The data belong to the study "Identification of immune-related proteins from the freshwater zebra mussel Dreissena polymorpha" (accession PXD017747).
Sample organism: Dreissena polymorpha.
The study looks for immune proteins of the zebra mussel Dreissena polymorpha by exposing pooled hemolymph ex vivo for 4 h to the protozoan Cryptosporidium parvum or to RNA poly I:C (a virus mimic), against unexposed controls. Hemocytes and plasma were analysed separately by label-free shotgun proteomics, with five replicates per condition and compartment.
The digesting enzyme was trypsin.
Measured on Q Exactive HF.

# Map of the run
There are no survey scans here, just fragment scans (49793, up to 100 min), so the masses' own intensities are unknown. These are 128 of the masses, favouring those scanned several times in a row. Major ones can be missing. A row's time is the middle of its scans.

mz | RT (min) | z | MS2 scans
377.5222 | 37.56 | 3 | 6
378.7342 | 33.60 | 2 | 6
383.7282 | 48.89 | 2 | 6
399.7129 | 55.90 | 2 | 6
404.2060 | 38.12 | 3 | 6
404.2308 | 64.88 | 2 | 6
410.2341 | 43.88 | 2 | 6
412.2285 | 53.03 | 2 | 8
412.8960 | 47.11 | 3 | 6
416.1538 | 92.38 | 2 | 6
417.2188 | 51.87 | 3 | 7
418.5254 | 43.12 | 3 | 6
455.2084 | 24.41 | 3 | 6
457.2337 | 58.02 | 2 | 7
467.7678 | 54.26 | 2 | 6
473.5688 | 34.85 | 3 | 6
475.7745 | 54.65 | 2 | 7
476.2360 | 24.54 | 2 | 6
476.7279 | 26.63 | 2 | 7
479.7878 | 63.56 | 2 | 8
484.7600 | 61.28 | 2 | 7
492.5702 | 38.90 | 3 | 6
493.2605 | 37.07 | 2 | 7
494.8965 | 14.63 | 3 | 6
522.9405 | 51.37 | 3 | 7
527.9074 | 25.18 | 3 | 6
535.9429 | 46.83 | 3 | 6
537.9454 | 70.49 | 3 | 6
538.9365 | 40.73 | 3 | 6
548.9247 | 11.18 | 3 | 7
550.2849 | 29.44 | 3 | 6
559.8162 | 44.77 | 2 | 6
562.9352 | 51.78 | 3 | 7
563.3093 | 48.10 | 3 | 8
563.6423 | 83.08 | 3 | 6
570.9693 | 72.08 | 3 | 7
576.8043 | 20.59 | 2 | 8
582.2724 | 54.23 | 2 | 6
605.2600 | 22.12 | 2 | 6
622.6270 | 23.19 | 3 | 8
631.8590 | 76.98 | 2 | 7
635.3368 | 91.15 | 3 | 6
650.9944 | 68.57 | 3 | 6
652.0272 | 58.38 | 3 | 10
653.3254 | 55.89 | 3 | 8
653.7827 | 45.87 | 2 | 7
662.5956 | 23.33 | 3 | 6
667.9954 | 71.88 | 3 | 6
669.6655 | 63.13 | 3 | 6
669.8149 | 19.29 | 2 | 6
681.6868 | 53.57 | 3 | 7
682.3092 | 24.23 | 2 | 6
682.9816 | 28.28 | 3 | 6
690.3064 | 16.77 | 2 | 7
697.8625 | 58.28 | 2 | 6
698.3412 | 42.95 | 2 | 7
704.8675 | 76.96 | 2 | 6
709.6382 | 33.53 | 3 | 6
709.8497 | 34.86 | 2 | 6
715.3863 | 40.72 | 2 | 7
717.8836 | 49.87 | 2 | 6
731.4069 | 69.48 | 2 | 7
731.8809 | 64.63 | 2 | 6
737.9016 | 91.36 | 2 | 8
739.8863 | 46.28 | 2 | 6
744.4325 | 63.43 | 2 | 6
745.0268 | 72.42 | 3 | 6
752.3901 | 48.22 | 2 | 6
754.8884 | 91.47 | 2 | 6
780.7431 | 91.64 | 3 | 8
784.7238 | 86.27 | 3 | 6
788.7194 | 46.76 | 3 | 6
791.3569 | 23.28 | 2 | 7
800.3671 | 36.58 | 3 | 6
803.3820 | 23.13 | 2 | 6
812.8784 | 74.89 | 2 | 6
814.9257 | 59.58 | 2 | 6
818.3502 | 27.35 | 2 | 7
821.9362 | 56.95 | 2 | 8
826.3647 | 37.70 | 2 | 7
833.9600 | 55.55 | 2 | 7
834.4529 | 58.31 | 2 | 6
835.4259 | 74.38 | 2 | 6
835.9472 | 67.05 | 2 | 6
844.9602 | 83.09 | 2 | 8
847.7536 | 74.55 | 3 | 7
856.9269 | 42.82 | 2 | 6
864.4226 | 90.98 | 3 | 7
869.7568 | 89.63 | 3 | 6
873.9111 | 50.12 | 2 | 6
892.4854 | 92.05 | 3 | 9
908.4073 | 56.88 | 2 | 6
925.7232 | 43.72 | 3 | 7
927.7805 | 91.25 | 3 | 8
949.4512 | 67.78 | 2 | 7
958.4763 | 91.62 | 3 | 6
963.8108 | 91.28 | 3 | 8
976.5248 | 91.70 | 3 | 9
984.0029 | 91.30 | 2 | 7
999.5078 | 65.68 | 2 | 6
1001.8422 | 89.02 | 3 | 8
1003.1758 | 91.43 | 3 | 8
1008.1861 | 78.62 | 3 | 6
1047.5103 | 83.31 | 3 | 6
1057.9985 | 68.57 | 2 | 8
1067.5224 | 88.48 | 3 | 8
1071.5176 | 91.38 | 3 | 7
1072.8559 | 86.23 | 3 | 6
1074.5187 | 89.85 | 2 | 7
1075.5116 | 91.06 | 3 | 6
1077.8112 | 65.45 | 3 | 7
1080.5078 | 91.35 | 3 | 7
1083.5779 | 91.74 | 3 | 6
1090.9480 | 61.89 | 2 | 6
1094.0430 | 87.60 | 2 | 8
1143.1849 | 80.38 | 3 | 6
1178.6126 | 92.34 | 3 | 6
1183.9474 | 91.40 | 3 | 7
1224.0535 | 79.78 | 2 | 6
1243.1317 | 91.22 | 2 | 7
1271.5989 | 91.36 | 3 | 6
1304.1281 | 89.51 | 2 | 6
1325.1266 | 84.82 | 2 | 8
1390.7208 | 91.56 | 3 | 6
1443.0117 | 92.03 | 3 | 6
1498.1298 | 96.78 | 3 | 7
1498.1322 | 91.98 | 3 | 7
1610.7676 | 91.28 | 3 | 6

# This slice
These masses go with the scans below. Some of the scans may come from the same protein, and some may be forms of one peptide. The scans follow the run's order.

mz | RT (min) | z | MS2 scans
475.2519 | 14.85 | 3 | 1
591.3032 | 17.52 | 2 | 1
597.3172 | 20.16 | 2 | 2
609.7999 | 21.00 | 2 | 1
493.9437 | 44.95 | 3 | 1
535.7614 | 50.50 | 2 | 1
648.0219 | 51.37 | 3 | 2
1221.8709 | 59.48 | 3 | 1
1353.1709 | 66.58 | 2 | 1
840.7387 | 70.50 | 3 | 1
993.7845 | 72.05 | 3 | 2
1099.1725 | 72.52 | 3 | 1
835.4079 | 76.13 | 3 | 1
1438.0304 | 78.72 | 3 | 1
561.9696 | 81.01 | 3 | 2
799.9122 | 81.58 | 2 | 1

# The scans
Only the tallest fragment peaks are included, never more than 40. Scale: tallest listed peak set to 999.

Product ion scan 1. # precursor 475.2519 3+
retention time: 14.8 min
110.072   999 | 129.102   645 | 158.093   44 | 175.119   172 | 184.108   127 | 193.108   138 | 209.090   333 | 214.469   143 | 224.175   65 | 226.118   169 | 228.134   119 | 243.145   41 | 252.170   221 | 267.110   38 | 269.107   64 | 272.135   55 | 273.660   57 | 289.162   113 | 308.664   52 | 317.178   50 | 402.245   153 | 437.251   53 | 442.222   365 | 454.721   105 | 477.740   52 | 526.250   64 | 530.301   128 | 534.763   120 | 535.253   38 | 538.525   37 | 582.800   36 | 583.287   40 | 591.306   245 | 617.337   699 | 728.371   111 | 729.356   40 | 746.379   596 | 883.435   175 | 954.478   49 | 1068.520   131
Candidates:
  NKLNAHESQLNR - almost certain
From: Fibrinogen C-terminal domain-containing protein (DPMN_186126, A0A9D4DLQ6)
Fragment ions: 110.072 (imm. H); 158.093 (y1-17); 175.119 (y1); 226.118 (b2-17); 228.134 (int(LN)); 243.145 (b2); 267.110 (int(HE)); 272.135 (y2-17); 289.162 (y2); 402.245 (y3); 442.222 (y7^2); 477.740 (y8^2); 526.250 (y9-17^2); 530.301 (y4); 534.763 (y9^2); 591.306 (y10^2); 617.337 (y5); 728.371 (y6-18); 729.356 (y6-17); 746.379 (y6); 883.435 (y7); 954.478 (y8); 1068.520 (y9)

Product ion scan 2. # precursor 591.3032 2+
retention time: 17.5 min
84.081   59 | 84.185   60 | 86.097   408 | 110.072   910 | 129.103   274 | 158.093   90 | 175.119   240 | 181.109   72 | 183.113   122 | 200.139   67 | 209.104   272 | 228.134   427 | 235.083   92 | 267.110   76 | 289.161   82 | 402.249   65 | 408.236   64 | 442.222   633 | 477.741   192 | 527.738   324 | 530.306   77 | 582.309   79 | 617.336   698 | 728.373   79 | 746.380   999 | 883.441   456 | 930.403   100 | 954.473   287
Against scan 1, the neutral mass is about 242.14 Da lighter. Recurring here: scan 1's y3, y4, y5, y6, y7, y7^2, y8 and y8^2.
Candidates:
  LNAHESQLNR - almost certain
From: Fibrinogen C-terminal domain-containing protein (DPMN_186126, A0A9D4DLQ6)
Fragment ions: 86.097 (imm. L/I); 110.072 (imm. H); 158.093 (y1-17); 175.119 (y1); 181.109 (int(AH-28)); 200.139 (a2); 209.104 (int(AH)); 228.134 (b2); 267.110 (int(HE)); 289.161 (y2); 402.249 (y3); 442.222 (y7^2); 477.741 (y8^2); 530.306 (y4); 617.336 (y5); 728.373 (y6-18); 746.380 (y6); 883.441 (y7); 954.473 (y8)

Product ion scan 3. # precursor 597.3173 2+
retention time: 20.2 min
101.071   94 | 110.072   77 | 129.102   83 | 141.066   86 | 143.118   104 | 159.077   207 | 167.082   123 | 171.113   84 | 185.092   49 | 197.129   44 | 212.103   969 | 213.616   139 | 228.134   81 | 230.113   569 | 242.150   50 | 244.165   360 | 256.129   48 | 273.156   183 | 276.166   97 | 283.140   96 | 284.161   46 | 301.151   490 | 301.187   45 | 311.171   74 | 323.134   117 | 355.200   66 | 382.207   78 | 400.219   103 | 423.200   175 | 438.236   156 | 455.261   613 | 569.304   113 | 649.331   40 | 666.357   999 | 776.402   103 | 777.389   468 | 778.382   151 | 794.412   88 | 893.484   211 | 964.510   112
Candidates:
  ASAAVQPNPNPK - almost certain
From: aldehyde dehydrogenase (NAD(+)) (DPMN_103504, A0A9D4HA63)
Fragment ions: 101.071 (imm. Q); 129.102 (y1-18); 141.066 (b2-18); 143.118 (int(AV-28)); 159.077 (b2); 171.113 (int(AV)); 212.103 (b3-18); 228.134 (int(VQ)); 230.113 (b3); 242.150 (int(AAV)); 244.165 (y2); 273.156 (a4); 283.140 (b4-18); 301.151 (b4); 382.207 (b5-18); 400.219 (b5); 423.200 (int(PNPN)); 438.236 (y4-17); 455.261 (y4); 569.304 (y5); 649.331 (y6-17); 666.357 (y6); 777.389 (y7-17); 794.412 (y7); 893.484 (y8)

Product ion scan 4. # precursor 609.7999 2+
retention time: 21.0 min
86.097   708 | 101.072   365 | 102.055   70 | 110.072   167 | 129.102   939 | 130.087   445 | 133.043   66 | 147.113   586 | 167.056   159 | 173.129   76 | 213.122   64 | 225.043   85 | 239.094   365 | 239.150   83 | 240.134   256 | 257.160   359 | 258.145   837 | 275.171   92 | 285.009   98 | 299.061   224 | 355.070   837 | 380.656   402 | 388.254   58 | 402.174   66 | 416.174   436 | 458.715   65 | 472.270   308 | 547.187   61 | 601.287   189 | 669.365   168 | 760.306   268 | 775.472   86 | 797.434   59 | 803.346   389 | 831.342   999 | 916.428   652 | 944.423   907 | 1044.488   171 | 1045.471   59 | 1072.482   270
Candidates:
  C(+57.02)DDRVNALQK - almost certain
From: Fibrinogen C-terminal domain-containing protein (DPMN_186126, A0A9D4DLQ6)
Fragment ions: 86.097 (imm. L/I); 101.072 (imm. Q); 129.102 (y1-18); 130.087 (y1-17); 133.043 (a1); 147.113 (y1); 257.160 (y2-18); 258.145 (y2-17); 275.171 (y2); 380.656 (b6^2); 388.254 (y3); 416.174 (b7^2); 472.270 (y8^2); 547.187 (b4); 601.287 (prec-17^2); 760.306 (b6); 803.346 (a7); 831.342 (b7); 916.428 (a8); 944.423 (b8); 1044.488 (a9); 1072.482 (b9)

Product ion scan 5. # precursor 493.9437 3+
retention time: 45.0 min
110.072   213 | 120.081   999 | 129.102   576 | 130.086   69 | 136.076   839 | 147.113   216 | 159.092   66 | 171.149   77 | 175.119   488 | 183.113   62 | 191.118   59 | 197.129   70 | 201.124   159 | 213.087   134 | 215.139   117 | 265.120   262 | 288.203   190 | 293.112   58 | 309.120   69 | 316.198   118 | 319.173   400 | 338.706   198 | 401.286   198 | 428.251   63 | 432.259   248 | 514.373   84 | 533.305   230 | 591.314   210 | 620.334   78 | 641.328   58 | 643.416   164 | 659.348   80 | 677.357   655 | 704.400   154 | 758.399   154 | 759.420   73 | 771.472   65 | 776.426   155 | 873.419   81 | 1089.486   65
Candidates:
  LGKEYIVGSTLSGR - almost certain
From: Opine dehydrogenase domain-containing protein (DPMN_082281, A0A9D4BGQ0)
Fragment ions: 136.076 (imm. Y); 175.119 (y1); 183.113 (int(LS-18)); 197.129 (int(TL-18)); 201.124 (int(LS)); 215.139 (int(TL)); 265.120 (int(EY-28)); 293.112 (int(EY)); 319.173 (y3); 428.251 (b4); 432.259 (y4); 533.305 (y5); 591.314 (b5); 620.334 (y6); 659.348 (y7-18); 677.357 (y7); 704.400 (b6); 776.426 (y8)

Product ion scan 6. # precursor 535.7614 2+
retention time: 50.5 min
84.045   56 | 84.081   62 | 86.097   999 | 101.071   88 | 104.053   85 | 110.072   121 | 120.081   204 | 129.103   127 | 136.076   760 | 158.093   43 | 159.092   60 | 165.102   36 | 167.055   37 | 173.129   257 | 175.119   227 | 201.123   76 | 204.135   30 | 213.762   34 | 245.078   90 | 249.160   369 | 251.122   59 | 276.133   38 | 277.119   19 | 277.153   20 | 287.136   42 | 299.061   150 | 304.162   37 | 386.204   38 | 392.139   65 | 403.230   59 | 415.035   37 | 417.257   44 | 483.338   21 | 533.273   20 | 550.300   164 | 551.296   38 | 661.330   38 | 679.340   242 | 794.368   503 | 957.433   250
Candidates:
  IYDEFVER - almost certain
From: aldehyde dehydrogenase (NAD(+)) (DPMN_103504, A0A9D4HA63)
Fragment ions: 84.045 (imm. E-18); 86.097 (imm. L/I); 120.081 (imm. F); 136.076 (imm. Y); 158.093 (y1-17); 175.119 (y1); 245.078 (int(DE)); 249.160 (a2); 277.119 (int(EF)); 277.153 (b2); 287.136 (y2-17); 304.162 (y2); 386.204 (y3-17); 403.230 (y3); 533.273 (y4-17); 550.300 (y4); 661.330 (y5-18); 679.340 (y5); 794.368 (y6); 957.433 (y7)

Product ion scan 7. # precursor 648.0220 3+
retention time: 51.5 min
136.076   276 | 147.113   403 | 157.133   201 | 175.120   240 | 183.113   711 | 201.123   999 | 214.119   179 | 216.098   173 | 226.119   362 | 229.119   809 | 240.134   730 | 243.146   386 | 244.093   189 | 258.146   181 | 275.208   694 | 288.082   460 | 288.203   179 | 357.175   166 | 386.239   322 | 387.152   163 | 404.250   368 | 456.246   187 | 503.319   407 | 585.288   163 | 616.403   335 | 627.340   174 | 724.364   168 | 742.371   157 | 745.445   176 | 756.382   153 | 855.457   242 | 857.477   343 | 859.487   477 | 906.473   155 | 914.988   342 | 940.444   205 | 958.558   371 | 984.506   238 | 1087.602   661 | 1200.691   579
Candidates:
  LDGDVNKLEVNELVEKK - almost certain
From: Fibrinogen C-terminal domain-containing protein (DPMN_186126, A0A9D4DLQ6)
Fragment ions: 147.113 (y1); 201.123 (a2); 214.119 (int(VN)); 216.098 (int(NE-28)); 229.119 (b2); 243.146 (int(NK)); 244.093 (int(NE)); 258.146 (a3); 275.208 (y2); 288.082 (int(DGD)); 357.175 (int(NEL)); 386.239 (y3-18); 387.152 (int(DGDV)); 404.250 (y3); 456.246 (int(LEVN)); 503.319 (y4); 616.403 (y5); 724.364 (b7-18); 742.371 (b7); 745.445 (y6); 855.457 (b8); 857.477 (y15^2); 859.487 (y7); 906.473 (y16-17^2); 914.988 (y16^2); 958.558 (y8); 984.506 (b9); 1087.602 (y9); 1200.691 (y10)

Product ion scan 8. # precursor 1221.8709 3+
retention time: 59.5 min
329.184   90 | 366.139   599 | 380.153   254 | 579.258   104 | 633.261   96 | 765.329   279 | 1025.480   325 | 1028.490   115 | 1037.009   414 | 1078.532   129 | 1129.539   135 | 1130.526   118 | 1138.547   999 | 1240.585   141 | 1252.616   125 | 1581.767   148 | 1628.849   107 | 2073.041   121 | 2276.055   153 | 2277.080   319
Candidates: unassigned

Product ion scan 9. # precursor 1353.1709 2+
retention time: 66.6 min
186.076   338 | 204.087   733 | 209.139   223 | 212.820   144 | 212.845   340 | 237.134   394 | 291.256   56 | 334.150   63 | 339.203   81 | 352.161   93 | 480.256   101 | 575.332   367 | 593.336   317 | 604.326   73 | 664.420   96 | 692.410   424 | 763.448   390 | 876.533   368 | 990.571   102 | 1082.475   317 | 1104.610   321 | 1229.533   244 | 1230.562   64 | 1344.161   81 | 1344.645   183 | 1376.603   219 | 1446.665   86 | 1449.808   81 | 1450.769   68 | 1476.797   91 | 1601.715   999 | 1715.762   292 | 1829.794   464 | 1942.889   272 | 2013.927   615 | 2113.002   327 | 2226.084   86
Candidates:
  HVDKLVALNNPQFFGSSSC(+57.02)GLC(+57.02)VR - almost certain
From: Uncharacterized protein (DPMN_131114, A0A9D4H414)
Fragment ions: 209.139 (a2); 237.134 (b2); 334.150 (b3-18); 352.161 (b3); 480.256 (b4); 575.332 (b5-18); 593.336 (b5); 604.326 (y5); 692.410 (b6); 763.448 (b7); 876.533 (b8); 990.571 (b9); 1082.475 (y10); 1104.610 (b10); 1229.533 (y11); 1344.161 (prec-18^2); 1344.645 (prec-17^2); 1376.603 (y12); 1476.797 (b13); 1601.715 (y14); 1715.762 (y15); 1829.794 (y16); 1942.889 (y17); 2013.927 (y18); 2113.002 (y19); 2226.084 (y20)

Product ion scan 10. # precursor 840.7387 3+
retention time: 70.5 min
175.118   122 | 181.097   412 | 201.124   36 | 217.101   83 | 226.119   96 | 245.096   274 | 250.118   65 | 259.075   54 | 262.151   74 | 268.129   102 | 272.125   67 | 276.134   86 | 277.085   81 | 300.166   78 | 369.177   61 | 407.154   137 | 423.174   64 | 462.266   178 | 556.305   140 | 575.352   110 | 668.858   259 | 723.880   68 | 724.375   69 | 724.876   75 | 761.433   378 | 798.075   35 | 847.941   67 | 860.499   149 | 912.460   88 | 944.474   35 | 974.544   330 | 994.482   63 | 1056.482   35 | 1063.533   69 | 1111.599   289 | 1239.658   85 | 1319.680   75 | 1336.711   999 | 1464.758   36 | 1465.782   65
Candidates:
  M(+15.99)PSTTVEM(+15.99)FQPQHNVWLSLSR - almost certain
From: Uncharacterized protein (DPMN_131114, A0A9D4H414)
Fragment ions: 175.118 (y1); 181.097 (b2-64); 201.124 (int(TV)); 217.101 (a2); 226.119 (int(QP)); 245.096 (b2); 259.075 (int(EM(+15.99)-18)); 262.151 (y2); 268.129 (b3-64); 276.134 (int(FQ)); 277.085 (int(EM(+15.99))); 369.177 (b4-64); 462.266 (y4); 556.305 (y9^2); 575.352 (y5); 668.858 (y11^2); 723.880 (y12-18^2); 724.375 (y12-17^2); 724.876 (y12-17^2 13C); 761.433 (y6); 860.499 (y7); 974.544 (y8); 1111.599 (y9); 1239.658 (y10); 1319.680 (y11-17); 1336.711 (y11); 1464.758 (y12)

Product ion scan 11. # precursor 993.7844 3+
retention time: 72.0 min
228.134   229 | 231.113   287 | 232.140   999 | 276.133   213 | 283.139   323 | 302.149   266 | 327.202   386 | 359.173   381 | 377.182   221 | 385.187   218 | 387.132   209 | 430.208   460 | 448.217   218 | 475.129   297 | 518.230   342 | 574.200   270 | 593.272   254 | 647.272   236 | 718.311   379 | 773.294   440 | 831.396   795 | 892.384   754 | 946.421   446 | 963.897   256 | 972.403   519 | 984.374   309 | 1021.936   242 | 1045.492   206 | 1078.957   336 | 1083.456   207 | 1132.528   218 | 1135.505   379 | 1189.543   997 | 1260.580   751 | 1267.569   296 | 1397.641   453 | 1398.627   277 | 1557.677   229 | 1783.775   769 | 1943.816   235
Candidates:
  GAFTAYVINVC(+57.02)PEC(+57.02)HAGSVDLAENGDGR - almost certain
From: Uncharacterized protein (DPMN_131114, A0A9D4H414)
Fragment ions: 228.134 (int(IN)); 232.140 (y2); 276.133 (b3); 327.202 (int(VIN)); 359.173 (b4-18); 377.182 (b4); 387.132 (int(C(+57.02)PE)); 430.208 (b5-18); 448.217 (b5); 518.230 (y5); 593.272 (b6-18); 647.272 (y6); 718.311 (y7); 831.396 (y8); 892.384 (y17^2); 946.421 (y9); 963.897 (y18-17^2); 972.403 (y18^2); 1021.936 (y19^2); 1045.492 (y10); 1078.957 (y20^2); 1132.528 (y11); 1135.505 (y21^2); 1189.543 (y12); 1260.580 (y13); 1397.641 (y14); 1557.677 (y15); 1783.775 (y17)

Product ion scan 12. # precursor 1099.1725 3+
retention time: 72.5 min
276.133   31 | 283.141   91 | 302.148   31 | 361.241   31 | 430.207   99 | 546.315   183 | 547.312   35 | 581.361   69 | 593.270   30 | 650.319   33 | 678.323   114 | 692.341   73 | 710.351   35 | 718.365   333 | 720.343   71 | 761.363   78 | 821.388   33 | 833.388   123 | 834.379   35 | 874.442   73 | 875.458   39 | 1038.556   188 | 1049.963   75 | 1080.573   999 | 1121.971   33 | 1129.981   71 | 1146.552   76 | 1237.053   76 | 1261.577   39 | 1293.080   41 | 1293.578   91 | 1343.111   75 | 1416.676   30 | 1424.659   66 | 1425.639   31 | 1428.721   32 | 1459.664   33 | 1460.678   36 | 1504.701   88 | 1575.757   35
Candidates:
  GAFTAYVINVC(+57.02)PEC(+57.02)HAGSVDLAEN(+0.98)GDGRWK at M+1 - highly likely
From: Uncharacterized protein (DPMN_131114, A0A9D4H414)
Fragment ions: 276.133 (b3); 430.207 (b5-18); 546.315 (y4); 593.270 (b6-18); 692.341 (b7-18); 710.351 (b7); 718.365 (y6); 833.388 (y7); 1049.963 (y19^2); 1129.981 (y20^2); 1146.552 (y10); 1261.577 (y11); 1293.080 (y23^2); 1293.578 (y23^2 13C); 1459.664 (y26^2); 1504.701 (y14)

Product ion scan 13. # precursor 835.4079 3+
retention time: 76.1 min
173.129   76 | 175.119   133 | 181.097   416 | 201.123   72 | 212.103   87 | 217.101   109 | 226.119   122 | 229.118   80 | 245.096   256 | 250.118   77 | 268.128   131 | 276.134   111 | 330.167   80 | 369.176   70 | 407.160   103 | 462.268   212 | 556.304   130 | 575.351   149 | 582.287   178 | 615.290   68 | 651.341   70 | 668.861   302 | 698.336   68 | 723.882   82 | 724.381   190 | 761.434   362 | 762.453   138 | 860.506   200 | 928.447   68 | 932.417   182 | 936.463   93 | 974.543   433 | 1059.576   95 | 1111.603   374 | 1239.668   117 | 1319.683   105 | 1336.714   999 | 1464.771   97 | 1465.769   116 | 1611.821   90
Relative to scan 10, the neutral mass is about 15.99 Da lighter. Shared peaks include that scan's y7, y8, y9, y9^2, y10, y11, y11^2 and y12.
Candidates:
  M(+15.99)PSTTVEMFQPQHNVWLSLSR - almost certain
From: Uncharacterized protein (DPMN_131114, A0A9D4H414)
Fragment ions: 173.129 (int(TV-28)); 175.119 (y1); 181.097 (b2-64); 201.123 (int(TV)); 217.101 (a2); 226.119 (int(QP)); 229.118 (int(VE)); 245.096 (b2); 268.128 (b3-64); 276.134 (int(FQ)); 330.167 (int(TVE)); 369.176 (b4-64); 462.268 (y4); 556.304 (y9^2); 575.351 (y5); 668.861 (y11^2); 698.336 (b7-64); 723.882 (y12-18^2); 724.381 (y12-17^2); 761.434 (y6); 860.506 (y7); 936.463 (y15^2); 974.543 (y8); 1111.603 (y9); 1239.668 (y10); 1319.683 (y11-17); 1336.714 (y11); 1464.771 (y12); 1465.769 (y12 13C)

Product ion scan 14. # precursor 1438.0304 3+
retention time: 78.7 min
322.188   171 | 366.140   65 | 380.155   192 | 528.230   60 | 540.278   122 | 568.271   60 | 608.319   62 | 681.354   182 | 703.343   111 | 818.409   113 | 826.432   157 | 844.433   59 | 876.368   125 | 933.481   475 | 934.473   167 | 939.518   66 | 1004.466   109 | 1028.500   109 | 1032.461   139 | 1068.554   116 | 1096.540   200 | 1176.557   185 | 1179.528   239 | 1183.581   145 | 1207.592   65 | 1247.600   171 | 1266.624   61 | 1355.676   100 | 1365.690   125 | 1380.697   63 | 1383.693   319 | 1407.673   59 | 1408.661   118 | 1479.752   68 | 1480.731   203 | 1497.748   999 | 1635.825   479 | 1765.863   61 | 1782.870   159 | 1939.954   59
Candidates:
  LHAPNGHVLEDTVNPPWM(+15.99)GYQGVFPGTGVQYPLDQNLPH at M+1 - more likely than not
  LHAPNGHVLEDTVNPPW(+15.99)MGYQGVFPGTGVQYPLDQNLPH at M+1 - less likely
From: Uncharacterized protein (DPMN_131114, A0A9D4H414)
Fragment ions, assuming the first: 322.188 (b3); 528.230 (int(PPWM(+15.99))); 540.278 (int(PGTGVQ)); 568.271 (int(PLDQN)); 608.319 (y5); 681.354 (int(PLDQNL)); 818.409 (y15^2); 826.432 (b8); 933.481 (y8); 939.518 (b9); 1004.466 (b18-17^2); 1068.554 (b10); 1096.540 (y9); 1183.581 (b11); 1207.592 (y10-17); 1266.624 (b12-18); 1365.690 (b13-18); 1380.697 (y12); 1383.693 (b13); 1407.673 (y25^2); 1479.752 (b14-18); 1480.731 (b14-17); 1497.748 (b14); 1635.825 (y15); 1765.863 (y16-17); 1782.870 (y16)

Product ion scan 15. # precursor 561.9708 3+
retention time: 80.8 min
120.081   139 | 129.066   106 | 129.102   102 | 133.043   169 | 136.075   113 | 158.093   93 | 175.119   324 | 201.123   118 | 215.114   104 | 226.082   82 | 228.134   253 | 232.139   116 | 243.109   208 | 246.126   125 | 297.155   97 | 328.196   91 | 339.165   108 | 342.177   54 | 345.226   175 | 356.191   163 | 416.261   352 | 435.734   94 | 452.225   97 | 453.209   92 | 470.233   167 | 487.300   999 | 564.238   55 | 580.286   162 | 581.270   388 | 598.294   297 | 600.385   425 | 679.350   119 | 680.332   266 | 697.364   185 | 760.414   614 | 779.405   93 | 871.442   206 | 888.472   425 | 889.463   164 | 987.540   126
Candidates:
  QNLNQVVQC(+57.02)IAALGR - almost certain
From: Transgelin (DPMN_050046, A0A9D4CG07)
Fragment ions: 133.043 (imm. C(cam)); 158.093 (y1-17); 175.119 (y1); 215.114 (a2); 226.082 (b2-17); 228.134 (int(NL)); 232.139 (y2); 243.109 (b2); 328.196 (a3); 339.165 (b3-17); 342.177 (int(NLN)); 345.226 (y3); 356.191 (b3); 416.261 (y4); 452.225 (b4-18); 453.209 (b4-17); 470.233 (b4); 487.300 (y5); 580.286 (b5-18); 581.270 (b5-17); 598.294 (b5); 600.385 (y6); 679.350 (b6-18); 680.332 (b6-17); 697.364 (b6); 760.414 (y7); 779.405 (b7-17); 871.442 (y8-17); 888.472 (y8); 987.540 (y9)

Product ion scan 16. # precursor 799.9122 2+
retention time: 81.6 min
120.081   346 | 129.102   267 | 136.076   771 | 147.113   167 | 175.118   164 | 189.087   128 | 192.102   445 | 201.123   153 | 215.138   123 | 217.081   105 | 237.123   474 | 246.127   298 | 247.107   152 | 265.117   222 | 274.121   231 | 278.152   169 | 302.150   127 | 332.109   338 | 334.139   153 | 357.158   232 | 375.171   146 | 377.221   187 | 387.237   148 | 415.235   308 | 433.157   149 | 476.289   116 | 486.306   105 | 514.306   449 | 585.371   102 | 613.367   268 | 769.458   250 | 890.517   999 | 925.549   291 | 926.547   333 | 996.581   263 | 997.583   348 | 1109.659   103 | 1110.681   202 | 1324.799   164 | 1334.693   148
Candidates:
  YTSEDIPFGLVVMK - highly likely
From: Opine dehydrogenase domain-containing protein (DPMN_082281, A0A9D4BGQ0)
Fragment ions: 120.081 (imm. F); 129.102 (y1-18); 136.076 (imm. Y); 147.113 (y1); 237.123 (a2); 247.107 (b2-18); 265.117 (b2); 278.152 (y2); 302.150 (int(PFG)); 332.109 (int(SED)); 334.139 (b3-18); 377.221 (y3); 415.235 (int(IPFG)); 433.157 (int(TSED)); 476.289 (y4); 613.367 (int(PFGLVV)); 890.517 (y8); 1334.693 (y12)
Looks chimeric with: C(+57.02)ITLLAGVPAAEIIR/2 at m/z 798.96, with 175.118 (y1); 274.121 (b2); 375.171 (b3); 769.458 (y7); 925.549 (y9); 996.581 (y10); 1109.659 (y11)

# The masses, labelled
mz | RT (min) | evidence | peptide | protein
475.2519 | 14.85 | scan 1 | NKLNAHESQLNR | Fibrinogen C-terminal domain-containing protein (A0A9D4DLQ6)
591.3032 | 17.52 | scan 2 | LNAHESQLNR | Fibrinogen C-terminal domain-containing protein (A0A9D4DLQ6)
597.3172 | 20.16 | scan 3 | ASAAVQPNPNPK | aldehyde dehydrogenase (NAD(+)) (A0A9D4HA63)
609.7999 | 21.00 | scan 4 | C(+57.02)DDRVNALQK | Fibrinogen C-terminal domain-containing protein (A0A9D4DLQ6)
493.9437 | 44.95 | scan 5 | LGKEYIVGSTLSGR | Opine dehydrogenase domain-containing protein (A0A9D4BGQ0)
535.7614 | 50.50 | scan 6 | IYDEFVER | aldehyde dehydrogenase (NAD(+)) (A0A9D4HA63)
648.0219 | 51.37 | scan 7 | LDGDVNKLEVNELVEKK | Fibrinogen C-terminal domain-containing protein (A0A9D4DLQ6)
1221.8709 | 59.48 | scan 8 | not assigned | -
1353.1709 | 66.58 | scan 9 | HVDKLVALNNPQFFGSSSC(+57.02)GLC(+57.02)VR | Uncharacterized protein (A0A9D4H414)
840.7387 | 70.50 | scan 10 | M(+15.99)PSTTVEM(+15.99)FQPQHNVWLSLSR | Uncharacterized protein (A0A9D4H414)
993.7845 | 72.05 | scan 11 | GAFTAYVINVC(+57.02)PEC(+57.02)HAGSVDLAENGDGR | Uncharacterized protein (A0A9D4H414)
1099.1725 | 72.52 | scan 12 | GAFTAYVINVC(+57.02)PEC(+57.02)HAGSVDLAEN(+0.98)GDGRWK at M+1 | Uncharacterized protein (A0A9D4H414)
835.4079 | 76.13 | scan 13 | M(+15.99)PSTTVEMFQPQHNVWLSLSR | Uncharacterized protein (A0A9D4H414)
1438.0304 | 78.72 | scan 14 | LHAPNGHVLEDTVNPPWM(+15.99)GYQGVFPGTGVQYPLDQNLPH at M+1 (site uncertain) | Uncharacterized protein (A0A9D4H414)
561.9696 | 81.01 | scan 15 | QNLNQVVQC(+57.02)IAALGR | Transgelin (A0A9D4CG07)
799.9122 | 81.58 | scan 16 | YTSEDIPFGLVVMK | Opine dehydrogenase domain-containing protein (A0A9D4BGQ0)

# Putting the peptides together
- Scans 1, 2, 4 and 7: 4 peptides of Fibrinogen C-terminal domain-containing protein (DPMN_186126, A0A9D4DLQ6). These scans cover residues 93-104, 214-230 and 254-263 of its 658 residues.
- Scans 3 and 6: 2 peptides of aldehyde dehydrogenase (NAD(+)) (DPMN_103504, A0A9D4HA63). These scans cover residues 25-36 and 334-341 of its 520 residues.
- Scans 5 and 16: 2 peptides of Opine dehydrogenase domain-containing protein (DPMN_082281, A0A9D4BGQ0). These scans cover residues 327-340 and 364-377 of its 400 residues.
- Scans 9, 10, 11, 12, 13 and 14: 5 peptides of Uncharacterized protein (DPMN_131114, A0A9D4H414). These scans cover residues 61-84, 99-128, 164-184 and 210-248 of its 248 residues.